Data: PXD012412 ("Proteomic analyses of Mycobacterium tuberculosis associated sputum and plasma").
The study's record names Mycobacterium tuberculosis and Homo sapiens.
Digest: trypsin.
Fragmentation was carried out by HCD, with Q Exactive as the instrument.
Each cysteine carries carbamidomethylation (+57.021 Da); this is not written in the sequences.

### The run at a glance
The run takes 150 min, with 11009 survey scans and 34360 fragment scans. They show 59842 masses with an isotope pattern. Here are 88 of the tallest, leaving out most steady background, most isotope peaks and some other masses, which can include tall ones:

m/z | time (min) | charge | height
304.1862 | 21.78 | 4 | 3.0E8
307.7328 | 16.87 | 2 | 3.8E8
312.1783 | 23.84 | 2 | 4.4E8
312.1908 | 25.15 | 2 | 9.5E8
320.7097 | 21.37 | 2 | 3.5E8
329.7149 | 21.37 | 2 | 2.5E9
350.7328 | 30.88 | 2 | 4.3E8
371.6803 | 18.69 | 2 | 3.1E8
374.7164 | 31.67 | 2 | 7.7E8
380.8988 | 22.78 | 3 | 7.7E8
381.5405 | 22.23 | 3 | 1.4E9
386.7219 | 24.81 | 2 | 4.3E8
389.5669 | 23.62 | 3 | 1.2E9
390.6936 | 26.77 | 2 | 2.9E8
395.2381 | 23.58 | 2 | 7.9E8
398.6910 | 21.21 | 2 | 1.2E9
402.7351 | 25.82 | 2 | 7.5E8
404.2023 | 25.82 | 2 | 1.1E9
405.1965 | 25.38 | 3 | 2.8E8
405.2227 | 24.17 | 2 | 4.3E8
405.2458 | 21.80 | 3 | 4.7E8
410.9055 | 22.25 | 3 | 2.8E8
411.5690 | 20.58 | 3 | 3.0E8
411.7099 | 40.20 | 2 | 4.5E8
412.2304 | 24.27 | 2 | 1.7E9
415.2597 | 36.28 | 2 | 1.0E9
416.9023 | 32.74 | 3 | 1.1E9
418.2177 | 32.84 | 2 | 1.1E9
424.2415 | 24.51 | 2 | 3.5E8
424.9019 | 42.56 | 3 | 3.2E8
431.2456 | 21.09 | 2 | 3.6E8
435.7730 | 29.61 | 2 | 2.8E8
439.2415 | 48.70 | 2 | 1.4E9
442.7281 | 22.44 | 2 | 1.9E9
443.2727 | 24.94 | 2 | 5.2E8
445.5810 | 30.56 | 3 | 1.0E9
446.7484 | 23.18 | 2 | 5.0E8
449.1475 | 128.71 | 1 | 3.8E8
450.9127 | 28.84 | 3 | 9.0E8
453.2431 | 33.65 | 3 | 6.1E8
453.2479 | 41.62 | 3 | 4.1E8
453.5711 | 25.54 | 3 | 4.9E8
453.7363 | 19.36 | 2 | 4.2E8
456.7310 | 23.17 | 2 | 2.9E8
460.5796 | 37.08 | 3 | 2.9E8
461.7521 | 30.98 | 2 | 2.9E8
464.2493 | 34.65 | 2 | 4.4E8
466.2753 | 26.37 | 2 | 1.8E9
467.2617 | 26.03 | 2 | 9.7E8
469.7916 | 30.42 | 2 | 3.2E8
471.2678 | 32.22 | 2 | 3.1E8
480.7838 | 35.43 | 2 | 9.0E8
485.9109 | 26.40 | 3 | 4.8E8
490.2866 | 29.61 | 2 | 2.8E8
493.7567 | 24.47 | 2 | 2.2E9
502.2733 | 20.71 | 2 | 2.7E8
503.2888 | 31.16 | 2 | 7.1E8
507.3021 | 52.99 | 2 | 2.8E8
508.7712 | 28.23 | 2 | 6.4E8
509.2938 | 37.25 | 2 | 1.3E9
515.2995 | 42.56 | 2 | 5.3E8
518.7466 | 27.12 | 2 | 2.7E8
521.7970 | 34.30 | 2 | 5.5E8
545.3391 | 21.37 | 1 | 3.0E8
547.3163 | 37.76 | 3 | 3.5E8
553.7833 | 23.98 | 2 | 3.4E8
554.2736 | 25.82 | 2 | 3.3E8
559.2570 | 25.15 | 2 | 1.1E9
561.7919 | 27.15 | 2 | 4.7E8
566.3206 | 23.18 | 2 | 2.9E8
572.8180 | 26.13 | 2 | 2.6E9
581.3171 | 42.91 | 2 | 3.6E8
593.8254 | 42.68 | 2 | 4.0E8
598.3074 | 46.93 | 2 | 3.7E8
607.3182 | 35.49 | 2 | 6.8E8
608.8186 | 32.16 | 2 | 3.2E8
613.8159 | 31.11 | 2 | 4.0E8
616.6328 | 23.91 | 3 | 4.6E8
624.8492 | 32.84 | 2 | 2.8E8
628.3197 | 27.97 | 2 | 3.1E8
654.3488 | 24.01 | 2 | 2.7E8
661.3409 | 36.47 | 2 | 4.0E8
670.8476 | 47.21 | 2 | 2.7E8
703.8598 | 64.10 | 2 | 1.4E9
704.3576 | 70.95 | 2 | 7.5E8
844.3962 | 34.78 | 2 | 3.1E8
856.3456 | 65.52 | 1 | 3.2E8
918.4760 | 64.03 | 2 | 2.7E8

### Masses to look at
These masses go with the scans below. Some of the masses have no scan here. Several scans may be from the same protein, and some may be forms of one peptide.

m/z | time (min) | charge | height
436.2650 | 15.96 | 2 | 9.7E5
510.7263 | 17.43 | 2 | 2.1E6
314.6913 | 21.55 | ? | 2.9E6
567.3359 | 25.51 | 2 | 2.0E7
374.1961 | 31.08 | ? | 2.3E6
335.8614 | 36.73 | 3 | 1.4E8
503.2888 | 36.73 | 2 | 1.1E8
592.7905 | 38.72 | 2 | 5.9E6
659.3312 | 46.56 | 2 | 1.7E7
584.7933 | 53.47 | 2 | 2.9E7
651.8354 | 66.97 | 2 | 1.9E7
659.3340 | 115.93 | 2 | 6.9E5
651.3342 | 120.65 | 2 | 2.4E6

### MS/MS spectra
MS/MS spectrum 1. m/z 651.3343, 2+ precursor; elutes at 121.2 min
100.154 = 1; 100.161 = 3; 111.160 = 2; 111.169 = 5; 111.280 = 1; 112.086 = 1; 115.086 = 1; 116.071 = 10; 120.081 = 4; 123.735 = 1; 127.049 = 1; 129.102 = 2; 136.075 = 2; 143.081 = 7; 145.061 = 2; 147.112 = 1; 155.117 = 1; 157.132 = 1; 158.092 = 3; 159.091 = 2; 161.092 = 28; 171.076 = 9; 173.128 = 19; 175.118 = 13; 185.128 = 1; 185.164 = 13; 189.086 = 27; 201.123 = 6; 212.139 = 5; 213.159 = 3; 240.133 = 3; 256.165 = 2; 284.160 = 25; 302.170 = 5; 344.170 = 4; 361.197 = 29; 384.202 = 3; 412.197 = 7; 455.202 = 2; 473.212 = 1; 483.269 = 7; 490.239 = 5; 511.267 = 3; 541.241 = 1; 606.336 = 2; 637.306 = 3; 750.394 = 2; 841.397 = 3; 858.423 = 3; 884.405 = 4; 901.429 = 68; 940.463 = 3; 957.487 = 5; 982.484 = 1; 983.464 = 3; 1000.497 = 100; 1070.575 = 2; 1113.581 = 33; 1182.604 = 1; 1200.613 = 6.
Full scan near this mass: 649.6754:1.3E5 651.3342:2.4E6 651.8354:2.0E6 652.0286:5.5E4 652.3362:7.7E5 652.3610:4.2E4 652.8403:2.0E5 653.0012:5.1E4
Peak labels:
  175.118 y1
  901.429 y6
  1000.497 y7
  1200.613 y9
  201.123 b2
  302.170 b3
  158.092 y1-NH3
  884.405 y6-NH3
  983.464 y7-NH3
  1182.604 y9-H2O
  284.160 b3-H2O
  173.128 a2
  112.086 imm. R-NH3
  136.075 imm. Y
Peptide: TVTVPM[+15.9949]YRYR (confidence 65%); none of these (confidence 35%)
Protein: Isoform 6 of Potassium voltage-gated channel subfamily KQT member 2 (KCNQ2, O43526-6), if the peptide is right

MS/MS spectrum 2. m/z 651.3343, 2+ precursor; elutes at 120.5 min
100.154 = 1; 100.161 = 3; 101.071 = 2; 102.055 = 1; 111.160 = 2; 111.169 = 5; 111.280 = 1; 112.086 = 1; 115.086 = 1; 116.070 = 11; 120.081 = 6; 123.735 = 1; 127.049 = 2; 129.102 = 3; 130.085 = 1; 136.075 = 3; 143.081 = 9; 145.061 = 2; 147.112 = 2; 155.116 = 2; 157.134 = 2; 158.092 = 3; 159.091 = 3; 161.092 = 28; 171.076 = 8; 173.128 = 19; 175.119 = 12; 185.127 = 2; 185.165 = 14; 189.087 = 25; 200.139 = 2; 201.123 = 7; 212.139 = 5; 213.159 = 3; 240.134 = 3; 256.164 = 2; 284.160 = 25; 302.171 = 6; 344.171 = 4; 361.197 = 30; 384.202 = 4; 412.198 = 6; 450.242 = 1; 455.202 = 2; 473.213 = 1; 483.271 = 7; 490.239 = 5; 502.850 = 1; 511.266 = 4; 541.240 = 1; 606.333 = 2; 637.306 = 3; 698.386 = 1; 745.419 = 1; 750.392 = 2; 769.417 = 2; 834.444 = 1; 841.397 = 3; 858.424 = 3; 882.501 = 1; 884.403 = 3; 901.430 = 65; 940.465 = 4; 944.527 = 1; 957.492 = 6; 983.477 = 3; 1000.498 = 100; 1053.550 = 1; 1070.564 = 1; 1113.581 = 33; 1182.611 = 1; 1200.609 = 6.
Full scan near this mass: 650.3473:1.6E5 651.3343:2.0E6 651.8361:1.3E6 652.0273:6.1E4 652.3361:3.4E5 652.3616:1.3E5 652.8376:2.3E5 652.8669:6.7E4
Peak labels:
  175.119 y1
  901.430 y6
  1000.498 y7
  1200.609 y9
  201.123 b2
  302.171 b3
  158.092 y1-NH3
  884.403 y6-NH3
  983.477 y7-NH3
  1182.611 y9-H2O
  284.160 b3-H2O
  173.128 a2
  112.086 imm. R-NH3
  136.075 imm. Y
Peptide: TVTVPM[+15.9949]YRYR (confidence 60%); none of these (confidence 40%)
Protein: Isoform 6 of Potassium voltage-gated channel subfamily KQT member 2 (KCNQ2, O43526-6), if the peptide is right

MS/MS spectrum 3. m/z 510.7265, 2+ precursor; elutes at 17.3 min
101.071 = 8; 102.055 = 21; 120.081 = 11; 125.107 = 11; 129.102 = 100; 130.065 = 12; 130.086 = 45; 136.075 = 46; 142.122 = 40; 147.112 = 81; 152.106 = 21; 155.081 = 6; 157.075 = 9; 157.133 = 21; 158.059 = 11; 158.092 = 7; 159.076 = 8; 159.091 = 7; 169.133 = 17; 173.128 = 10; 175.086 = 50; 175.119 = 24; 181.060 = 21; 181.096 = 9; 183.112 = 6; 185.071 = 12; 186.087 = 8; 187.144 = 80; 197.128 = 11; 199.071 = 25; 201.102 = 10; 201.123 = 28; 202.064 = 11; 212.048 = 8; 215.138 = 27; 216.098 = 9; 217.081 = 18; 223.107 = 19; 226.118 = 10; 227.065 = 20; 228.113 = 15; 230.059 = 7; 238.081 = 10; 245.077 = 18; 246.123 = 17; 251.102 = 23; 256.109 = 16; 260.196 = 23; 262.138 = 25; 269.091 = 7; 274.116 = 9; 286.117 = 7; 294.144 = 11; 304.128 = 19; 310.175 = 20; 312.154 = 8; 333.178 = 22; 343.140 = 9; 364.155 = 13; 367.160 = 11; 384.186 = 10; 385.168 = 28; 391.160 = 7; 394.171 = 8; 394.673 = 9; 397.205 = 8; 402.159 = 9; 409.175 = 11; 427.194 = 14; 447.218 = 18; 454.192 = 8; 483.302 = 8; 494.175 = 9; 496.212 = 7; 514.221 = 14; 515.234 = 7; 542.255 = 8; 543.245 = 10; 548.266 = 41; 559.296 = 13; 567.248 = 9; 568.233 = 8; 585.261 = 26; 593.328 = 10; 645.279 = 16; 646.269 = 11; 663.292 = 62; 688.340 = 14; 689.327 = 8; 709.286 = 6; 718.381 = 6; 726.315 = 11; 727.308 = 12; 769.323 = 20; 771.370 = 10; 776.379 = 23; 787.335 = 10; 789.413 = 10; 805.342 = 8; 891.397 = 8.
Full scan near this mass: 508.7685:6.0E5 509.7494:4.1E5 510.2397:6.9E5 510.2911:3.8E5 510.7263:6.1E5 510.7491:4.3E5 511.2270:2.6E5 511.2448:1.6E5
Peak labels:
  147.112 y1
  262.138 y2
  333.178 y3
  447.218 y4
  548.266 y5
  663.292 y6
  776.379 y7
  891.397 y8
  245.077 b2
  129.102 y1-H2O
  130.086 y1-NH3
  645.279 y6-H2O
  646.269 y6-NH3
  227.065 b2-H2O
  102.055 a1
  217.081 a2
  402.159 int. DTNA
Peptide: EDLDTNADK (confidence 99%)
Protein: Protein S100-A9 (S100A9, P06702)

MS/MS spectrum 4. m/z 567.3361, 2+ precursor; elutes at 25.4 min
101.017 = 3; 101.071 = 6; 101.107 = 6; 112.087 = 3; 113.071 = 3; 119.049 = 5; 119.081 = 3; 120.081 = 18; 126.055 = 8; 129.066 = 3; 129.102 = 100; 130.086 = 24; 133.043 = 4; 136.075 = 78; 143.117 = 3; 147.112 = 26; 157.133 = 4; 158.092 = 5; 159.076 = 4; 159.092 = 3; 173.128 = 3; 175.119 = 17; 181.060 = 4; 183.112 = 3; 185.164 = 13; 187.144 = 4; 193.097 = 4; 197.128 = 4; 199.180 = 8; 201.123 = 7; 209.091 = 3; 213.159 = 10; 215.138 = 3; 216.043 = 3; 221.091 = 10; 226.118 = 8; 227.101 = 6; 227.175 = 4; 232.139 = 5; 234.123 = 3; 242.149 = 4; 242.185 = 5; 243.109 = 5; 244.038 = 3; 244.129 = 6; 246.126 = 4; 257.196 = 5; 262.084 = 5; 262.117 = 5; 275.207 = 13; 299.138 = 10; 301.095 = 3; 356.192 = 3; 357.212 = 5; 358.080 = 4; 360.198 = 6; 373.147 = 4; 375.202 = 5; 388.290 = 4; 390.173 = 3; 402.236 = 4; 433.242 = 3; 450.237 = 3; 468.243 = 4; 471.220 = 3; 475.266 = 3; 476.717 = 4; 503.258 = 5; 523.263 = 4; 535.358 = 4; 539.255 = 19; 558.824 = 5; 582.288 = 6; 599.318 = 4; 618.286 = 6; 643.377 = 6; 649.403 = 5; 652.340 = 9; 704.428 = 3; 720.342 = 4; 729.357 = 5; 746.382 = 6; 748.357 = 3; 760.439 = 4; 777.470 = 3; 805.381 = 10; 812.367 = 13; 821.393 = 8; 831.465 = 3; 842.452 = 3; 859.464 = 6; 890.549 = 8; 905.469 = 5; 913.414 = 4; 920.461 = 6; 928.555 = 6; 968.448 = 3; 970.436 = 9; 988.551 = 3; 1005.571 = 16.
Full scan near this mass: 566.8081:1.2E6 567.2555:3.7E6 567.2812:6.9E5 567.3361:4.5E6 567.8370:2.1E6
Peak labels:
  147.112 y1
  275.207 y2
  388.290 y3
  535.358 y4
  649.403 y5
  777.470 y6
  890.549 y7
  1005.571 y8
  244.129 b2
  357.212 b3
  599.318 b5
  746.382 b6
  859.464 b7
  129.102 y1-H2O
  130.086 y1-NH3
  257.196 y2-H2O
  760.439 y6-NH3
  988.551 y8-NH3
  226.118 b2-H2O
  227.101 b2-NH3
  468.243 b4-NH3
  582.288 b5-NH3
  729.357 b6-NH3
  101.107 a1
  558.824 p-NH3^2+
  356.192 int. LQN
  375.202 int. NFL
  471.220 int. DLQN
  503.258 int. LQNF
  101.071 imm. Q
  120.081 imm. F
Peptide: KDLQNFLKK (confidence 99%)
Protein: Protein S100-A9 (S100A9, P06702)

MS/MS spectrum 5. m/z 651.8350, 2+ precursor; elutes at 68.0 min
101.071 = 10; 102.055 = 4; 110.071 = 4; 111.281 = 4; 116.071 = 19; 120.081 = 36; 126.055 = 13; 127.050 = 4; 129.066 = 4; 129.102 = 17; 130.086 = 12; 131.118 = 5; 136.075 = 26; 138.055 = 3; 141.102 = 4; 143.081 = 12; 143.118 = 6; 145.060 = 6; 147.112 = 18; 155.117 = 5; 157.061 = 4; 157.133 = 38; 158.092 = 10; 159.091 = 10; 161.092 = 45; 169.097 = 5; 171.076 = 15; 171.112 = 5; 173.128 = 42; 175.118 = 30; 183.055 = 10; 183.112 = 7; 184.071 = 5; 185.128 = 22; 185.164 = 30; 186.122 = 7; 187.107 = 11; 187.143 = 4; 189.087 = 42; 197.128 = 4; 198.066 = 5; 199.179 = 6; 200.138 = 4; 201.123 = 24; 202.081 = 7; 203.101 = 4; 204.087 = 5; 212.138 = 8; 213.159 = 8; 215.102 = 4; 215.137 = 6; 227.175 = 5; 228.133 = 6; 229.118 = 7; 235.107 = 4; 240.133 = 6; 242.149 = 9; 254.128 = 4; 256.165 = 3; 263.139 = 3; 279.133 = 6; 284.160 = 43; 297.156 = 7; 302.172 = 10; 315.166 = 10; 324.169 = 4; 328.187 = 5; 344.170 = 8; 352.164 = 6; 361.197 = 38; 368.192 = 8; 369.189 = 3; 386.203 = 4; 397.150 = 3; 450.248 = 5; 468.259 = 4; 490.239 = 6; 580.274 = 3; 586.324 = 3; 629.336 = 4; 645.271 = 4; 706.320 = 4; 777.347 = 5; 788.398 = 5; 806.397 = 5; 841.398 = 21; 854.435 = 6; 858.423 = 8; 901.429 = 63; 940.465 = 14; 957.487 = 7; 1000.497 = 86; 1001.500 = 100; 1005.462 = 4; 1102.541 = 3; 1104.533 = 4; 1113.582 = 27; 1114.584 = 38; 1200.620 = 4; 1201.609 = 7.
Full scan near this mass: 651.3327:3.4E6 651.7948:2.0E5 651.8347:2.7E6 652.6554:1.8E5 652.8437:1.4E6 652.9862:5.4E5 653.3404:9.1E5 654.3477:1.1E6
Peak labels:
  175.118 y1
  901.429 y6
  1000.497 y7
  1200.620 y9
  201.123 b2
  302.172 b3
  158.092 y1-NH3
  183.112 b2-H2O
  284.160 b3-H2O
  173.128 a2
  136.075 imm. Y
  1001.500 y7 iso1
Peptide: TVTVPM[+15.9949]YRYR selected as M+1 (confidence 90%)
Protein: Isoform 6 of Potassium voltage-gated channel subfamily KQT member 2 (KCNQ2, O43526-6)

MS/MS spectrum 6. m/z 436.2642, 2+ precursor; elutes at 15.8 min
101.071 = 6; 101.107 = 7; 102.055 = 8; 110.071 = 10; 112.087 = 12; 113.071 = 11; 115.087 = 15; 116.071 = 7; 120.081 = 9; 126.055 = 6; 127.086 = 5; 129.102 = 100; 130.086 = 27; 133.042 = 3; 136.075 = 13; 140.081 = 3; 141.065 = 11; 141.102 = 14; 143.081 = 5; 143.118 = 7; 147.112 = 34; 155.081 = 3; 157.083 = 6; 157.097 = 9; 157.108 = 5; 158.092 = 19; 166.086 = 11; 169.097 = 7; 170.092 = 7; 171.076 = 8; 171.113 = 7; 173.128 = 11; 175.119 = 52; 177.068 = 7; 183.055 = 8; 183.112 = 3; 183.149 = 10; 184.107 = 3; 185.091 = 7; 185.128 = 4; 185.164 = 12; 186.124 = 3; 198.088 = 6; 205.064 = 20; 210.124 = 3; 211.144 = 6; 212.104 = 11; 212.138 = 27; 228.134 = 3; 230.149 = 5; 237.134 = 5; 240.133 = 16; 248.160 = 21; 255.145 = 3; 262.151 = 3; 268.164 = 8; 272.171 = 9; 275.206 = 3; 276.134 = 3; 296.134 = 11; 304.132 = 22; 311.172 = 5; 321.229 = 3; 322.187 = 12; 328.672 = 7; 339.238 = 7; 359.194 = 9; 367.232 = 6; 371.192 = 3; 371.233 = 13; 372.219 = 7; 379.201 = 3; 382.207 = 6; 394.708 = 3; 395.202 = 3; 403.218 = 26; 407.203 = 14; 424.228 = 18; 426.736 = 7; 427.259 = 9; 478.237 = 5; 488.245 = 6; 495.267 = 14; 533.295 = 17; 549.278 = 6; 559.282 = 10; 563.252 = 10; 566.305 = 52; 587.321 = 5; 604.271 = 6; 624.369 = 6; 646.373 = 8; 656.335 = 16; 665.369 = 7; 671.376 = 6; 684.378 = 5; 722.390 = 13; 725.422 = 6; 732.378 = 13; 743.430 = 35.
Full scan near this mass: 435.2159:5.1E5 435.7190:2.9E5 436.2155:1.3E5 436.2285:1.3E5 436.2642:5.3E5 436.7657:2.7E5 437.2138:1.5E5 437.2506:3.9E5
Peak labels:
  147.112 y1
  248.160 y2
  533.295 y5
  646.373 y6
  743.430 y7
  372.219 y7^2+
  339.238 b3
  624.369 b6
  725.422 b7
  129.102 y1-H2O
  130.086 y1-NH3
  230.149 y2-H2O
  359.194 y3-H2O
  321.229 b3-H2O
  101.107 a1
  427.259 p-H2O^2+
  102.055 imm. E
Peptide: KPLGVETK (confidence 99%)
Protein: Sciellin (SCEL, O95171)

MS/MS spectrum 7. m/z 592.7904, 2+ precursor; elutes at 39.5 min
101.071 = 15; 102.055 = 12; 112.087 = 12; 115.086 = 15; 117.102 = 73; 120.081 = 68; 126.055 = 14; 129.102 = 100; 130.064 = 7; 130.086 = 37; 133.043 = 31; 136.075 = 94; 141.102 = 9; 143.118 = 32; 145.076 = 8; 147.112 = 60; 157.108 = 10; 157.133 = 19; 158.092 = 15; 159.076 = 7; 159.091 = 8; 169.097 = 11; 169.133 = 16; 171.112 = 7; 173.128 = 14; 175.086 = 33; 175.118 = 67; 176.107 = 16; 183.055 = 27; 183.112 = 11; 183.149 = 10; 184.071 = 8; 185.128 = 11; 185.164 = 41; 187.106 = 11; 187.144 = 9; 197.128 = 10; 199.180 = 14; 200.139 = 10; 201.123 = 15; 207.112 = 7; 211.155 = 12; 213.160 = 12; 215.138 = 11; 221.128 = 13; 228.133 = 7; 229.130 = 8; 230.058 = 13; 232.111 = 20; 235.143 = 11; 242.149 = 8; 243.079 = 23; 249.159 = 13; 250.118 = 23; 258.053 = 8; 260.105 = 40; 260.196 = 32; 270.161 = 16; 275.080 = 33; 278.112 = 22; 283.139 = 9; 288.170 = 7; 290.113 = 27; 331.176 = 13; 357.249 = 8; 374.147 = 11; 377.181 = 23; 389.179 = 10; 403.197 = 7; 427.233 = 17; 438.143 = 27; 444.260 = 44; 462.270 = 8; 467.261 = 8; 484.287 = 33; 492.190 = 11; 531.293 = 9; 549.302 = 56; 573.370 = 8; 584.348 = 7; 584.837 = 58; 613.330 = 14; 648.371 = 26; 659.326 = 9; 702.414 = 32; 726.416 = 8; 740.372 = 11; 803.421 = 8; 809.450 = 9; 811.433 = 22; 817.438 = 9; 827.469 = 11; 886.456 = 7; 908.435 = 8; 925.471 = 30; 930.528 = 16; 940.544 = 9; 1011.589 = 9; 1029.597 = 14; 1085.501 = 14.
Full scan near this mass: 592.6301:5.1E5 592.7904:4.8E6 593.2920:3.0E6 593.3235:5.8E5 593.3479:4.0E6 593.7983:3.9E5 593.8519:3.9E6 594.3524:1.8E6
Peak labels:
  147.112 y1
  260.196 y2
  462.270 y3
  549.302 y4
  648.371 y5
  811.433 y6
  925.471 y7
  1085.501 y8
  260.105 b2
  374.147 b3
  129.102 y1-H2O
  130.086 y1-NH3
  444.260 y3-H2O
  531.293 y4-H2O
  232.111 a2
  377.181 int. NYV
  389.179 int. VSW[+15.9949]
  403.197 int. SW[+15.9949]I
  438.143 int. CNY
  133.043 imm. C(cam)
  136.075 imm. Y
  159.091 imm. W
Peptide: VCNYVSW[+15.9949]IK (confidence 90%)
Protein: Serine protease 1 (PRSS1, P00760, Bos taurus), a common contaminant

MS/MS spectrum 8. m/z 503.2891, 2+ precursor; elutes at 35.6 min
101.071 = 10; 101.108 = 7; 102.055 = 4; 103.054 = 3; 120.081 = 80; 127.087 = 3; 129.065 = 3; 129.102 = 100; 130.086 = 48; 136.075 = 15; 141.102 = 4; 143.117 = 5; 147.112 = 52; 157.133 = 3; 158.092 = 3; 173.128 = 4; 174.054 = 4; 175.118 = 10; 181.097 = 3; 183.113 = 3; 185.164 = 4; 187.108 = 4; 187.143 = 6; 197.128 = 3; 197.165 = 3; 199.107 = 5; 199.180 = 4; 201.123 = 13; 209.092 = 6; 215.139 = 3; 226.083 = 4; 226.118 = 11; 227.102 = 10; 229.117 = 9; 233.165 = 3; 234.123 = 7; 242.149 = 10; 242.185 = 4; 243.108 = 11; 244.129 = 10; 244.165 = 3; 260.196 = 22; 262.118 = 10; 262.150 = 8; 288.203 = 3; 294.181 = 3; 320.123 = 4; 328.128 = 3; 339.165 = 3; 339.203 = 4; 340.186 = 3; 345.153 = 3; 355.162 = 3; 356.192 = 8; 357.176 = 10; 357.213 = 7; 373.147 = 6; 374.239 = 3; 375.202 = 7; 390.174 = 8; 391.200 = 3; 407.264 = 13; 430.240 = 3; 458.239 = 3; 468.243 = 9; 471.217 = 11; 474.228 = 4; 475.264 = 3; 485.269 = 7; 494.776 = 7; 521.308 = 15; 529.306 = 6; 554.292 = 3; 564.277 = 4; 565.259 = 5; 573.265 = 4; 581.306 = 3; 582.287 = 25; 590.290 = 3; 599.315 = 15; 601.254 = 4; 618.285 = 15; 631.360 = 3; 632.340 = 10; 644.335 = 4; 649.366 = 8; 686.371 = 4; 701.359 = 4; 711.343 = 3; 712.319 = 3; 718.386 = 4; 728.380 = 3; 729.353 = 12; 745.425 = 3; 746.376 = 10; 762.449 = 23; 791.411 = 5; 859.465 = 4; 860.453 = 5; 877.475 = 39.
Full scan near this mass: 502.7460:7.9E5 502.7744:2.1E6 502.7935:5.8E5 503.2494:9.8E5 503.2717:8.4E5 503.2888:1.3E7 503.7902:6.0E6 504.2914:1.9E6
Relative to scan 4, this peptide measures about 128.09 Da lighter. The peaks in common include scan 4's b2, b3, b5, b6, b7 and y1. Shifted by that mass: scan 4's y3 to 260.196 (y2 here), y4 to 407.264 (y3 here), y5 to 521.308 (y4 here), y6 to 649.366 (y5 here), y7 to 762.449 (y6 here).
Peak labels:
  147.112 y1
  260.196 y2
  407.264 y3
  521.308 y4
  649.366 y5
  762.449 y6
  877.475 y7
  244.129 b2
  357.213 b3
  485.269 b4
  599.315 b5
  746.376 b6
  859.465 b7
  430.240 b7^2+
  129.102 y1-H2O
  130.086 y1-NH3
  242.185 y2-H2O
  632.340 y5-NH3
  745.425 y6-NH3
  860.453 y7-NH3
  226.118 b2-H2O
  227.102 b2-NH3
  339.203 b3-H2O
  340.186 b3-NH3
  468.243 b4-NH3
  581.306 b5-H2O
  582.287 b5-NH3
  729.353 b6-NH3
  101.108 a1
  718.386 a6
  494.776 p-NH3^2+
  201.123 int. DL-CO
  229.117 int. DL
  234.123 int. NF-CO
  242.149 int. LQ
  243.108 int. QN
  262.118 int. NF
  356.192 int. LQN
  357.176 int. DLQ
  375.202 int. NFL
  390.174 int. QNF
  471.217 int. DLQN
  101.071 imm. Q
  120.081 imm. F
Peptide: KDLQNFLK (confidence 99%)
Protein: Protein S100-A9 (S100A9, P06702)

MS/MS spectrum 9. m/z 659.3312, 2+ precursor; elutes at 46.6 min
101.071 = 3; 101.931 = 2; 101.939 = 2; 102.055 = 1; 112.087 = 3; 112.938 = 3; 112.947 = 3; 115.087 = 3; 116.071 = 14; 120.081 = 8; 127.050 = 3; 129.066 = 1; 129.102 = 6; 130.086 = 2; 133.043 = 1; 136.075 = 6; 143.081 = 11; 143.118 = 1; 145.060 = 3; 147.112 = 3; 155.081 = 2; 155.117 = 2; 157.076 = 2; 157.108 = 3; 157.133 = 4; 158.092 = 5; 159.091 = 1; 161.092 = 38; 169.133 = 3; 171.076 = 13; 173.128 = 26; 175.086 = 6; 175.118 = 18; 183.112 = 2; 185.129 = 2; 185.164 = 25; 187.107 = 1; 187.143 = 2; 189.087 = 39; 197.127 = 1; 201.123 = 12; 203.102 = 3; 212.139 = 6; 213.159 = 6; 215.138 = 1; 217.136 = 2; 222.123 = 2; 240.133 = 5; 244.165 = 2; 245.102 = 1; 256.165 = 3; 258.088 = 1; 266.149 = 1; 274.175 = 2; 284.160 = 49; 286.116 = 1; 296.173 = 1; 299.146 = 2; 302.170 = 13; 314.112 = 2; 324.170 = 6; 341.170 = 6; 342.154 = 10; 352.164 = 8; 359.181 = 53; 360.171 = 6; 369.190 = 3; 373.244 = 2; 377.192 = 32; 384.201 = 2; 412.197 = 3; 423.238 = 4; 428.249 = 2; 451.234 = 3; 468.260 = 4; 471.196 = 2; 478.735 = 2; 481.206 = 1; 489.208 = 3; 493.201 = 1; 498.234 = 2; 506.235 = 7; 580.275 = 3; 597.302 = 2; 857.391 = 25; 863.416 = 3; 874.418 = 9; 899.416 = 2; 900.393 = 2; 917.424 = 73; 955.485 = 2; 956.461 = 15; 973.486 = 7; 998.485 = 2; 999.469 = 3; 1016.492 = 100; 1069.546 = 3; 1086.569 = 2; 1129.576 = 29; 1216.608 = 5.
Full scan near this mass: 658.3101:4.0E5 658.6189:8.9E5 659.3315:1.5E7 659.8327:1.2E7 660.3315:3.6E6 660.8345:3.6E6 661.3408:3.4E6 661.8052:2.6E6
Peak labels:
  175.118 y1
  917.424 y6
  1016.492 y7
  1216.608 y9
  201.123 b2
  302.170 b3
  157.108 y1-H2O
  158.092 y1-NH3
  900.393 y6-NH3
  999.469 y7-NH3
  183.112 b2-H2O
  284.160 b3-H2O
  173.128 a2
  274.175 a3
  112.087 imm. R-NH3
  136.075 imm. Y
Peptide: TVTVPM[+31.9898]YRYR (confidence 85%); none of these (confidence 15%)
Protein: Isoform 6 of Potassium voltage-gated channel subfamily KQT member 2 (KCNQ2, O43526-6)

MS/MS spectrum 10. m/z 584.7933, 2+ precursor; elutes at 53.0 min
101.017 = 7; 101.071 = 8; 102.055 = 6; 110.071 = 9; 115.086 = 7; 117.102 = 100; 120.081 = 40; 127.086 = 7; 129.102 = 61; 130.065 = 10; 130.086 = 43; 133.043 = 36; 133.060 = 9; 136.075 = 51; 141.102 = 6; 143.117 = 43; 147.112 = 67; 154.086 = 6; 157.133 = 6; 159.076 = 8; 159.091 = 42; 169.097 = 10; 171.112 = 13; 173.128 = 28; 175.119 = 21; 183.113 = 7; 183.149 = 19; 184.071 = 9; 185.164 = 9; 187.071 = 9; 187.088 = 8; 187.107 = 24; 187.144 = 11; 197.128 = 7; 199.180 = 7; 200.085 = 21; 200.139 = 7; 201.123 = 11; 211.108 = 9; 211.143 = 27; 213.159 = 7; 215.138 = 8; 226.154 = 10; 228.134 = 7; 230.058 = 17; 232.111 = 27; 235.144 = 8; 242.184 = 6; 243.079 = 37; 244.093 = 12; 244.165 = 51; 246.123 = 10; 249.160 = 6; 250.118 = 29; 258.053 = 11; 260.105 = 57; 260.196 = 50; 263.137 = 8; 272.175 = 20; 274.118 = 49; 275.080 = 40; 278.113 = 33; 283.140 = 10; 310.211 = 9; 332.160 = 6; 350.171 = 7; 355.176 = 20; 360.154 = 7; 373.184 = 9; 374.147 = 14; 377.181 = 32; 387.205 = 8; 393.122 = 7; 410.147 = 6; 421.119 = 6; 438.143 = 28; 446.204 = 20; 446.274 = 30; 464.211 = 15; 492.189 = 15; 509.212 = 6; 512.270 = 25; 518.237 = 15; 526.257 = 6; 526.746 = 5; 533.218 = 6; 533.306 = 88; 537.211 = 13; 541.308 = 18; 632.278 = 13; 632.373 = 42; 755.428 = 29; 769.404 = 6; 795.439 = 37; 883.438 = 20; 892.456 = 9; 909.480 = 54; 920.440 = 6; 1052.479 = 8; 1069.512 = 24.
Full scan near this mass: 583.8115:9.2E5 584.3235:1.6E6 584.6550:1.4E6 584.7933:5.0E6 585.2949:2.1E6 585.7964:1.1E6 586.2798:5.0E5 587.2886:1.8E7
Compared with scan 7, the neutral mass is about 15.99 Da lighter. The peaks in common include scan 7's b2, b3, y1 and y2. Moved by the same mass: scan 7's y3 to 446.274, y4 to 533.306, y5 to 632.373, y6 to 795.439, y7 to 909.480.
Peak labels:
  147.112 y1
  260.196 y2
  446.274 y3
  533.306 y4
  632.373 y5
  795.439 y6
  909.480 y7
  1069.512 y8
  260.105 b2
  374.147 b3
  537.211 b4
  129.102 y1-H2O
  130.086 y1-NH3
  242.184 y2-H2O
  892.456 y7-NH3
  1052.479 y8-NH3
  526.257 y8-H2O^2+
  526.746 y8-NH3^2+
  232.111 a2
  332.160 int. YVS-H2O
  350.171 int. YVS
  355.176 int. VSW-H2O
  373.184 int. VSW
  377.181 int. NYV
  438.143 int. CNY
  464.211 int. NYVS
  133.043 imm. C(cam)
  136.075 imm. Y
  159.091 imm. W
Peptide: VCNYVSWIK (confidence 99%)
Protein: Serine protease 1 (PRSS1, P00760, Bos taurus), a common contaminant

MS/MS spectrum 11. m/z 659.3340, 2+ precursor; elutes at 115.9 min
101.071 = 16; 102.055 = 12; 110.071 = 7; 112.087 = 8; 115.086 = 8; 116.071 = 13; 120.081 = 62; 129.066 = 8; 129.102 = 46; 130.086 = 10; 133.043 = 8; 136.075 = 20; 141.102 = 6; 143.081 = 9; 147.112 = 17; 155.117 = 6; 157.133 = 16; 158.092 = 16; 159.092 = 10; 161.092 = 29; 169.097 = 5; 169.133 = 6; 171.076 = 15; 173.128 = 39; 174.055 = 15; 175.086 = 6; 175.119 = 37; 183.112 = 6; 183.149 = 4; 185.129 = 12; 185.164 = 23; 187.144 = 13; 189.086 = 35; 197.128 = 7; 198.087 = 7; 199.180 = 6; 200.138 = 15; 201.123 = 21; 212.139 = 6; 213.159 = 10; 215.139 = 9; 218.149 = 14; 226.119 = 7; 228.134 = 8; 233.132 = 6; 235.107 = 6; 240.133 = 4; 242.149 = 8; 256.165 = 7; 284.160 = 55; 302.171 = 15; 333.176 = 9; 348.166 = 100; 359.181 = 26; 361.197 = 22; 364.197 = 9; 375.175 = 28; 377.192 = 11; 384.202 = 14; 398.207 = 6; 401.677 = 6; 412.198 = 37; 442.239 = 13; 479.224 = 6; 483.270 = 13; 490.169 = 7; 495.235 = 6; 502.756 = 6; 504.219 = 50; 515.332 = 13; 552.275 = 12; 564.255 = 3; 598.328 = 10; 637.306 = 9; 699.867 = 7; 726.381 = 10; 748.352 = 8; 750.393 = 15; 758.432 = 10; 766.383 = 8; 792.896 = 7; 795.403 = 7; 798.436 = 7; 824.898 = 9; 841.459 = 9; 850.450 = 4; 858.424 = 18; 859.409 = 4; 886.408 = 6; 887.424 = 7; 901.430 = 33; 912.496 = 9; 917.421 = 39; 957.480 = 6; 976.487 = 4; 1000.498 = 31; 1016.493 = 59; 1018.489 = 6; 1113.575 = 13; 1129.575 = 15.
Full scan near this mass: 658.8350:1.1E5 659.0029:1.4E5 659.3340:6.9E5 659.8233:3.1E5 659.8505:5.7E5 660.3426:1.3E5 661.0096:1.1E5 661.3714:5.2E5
Peak labels: no ion series assigned
Peptide: no reliable match

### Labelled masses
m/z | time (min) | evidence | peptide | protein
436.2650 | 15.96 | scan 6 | KPLGVETK | SCEL
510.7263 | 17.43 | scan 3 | EDLDTNADK | S100A9
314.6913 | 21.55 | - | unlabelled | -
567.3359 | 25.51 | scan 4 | KDLQNFLKK | S100A9
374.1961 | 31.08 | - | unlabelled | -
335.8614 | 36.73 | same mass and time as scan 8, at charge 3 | KDLQNFLK | S100A9
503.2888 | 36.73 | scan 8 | KDLQNFLK | S100A9
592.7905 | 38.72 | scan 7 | VCNYVSW[+15.9949]IK | PRSS1 of Bos taurus, a contaminant
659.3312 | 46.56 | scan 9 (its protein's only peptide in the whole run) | TVTVPM[+31.9898]YRYR | KCNQ2 (rests on one peptide)
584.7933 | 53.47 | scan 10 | VCNYVSWIK | PRSS1 of Bos taurus, a contaminant
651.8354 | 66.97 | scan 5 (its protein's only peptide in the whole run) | TVTVPM[+15.9949]YRYR selected as M+1 | KCNQ2 (rests on one peptide)
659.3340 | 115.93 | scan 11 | unlabelled | -
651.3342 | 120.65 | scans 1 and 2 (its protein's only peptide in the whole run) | TVTVPM[+15.9949]YRYR (uncertain) | KCNQ2, if the peptide is right (rests on one peptide)

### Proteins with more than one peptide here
- Scans 3, 4 and 8: 3 peptides of Protein S100-A9 (S100A9, P06702). These scans cover residues 43-51 and 64-72 of its 114 residues.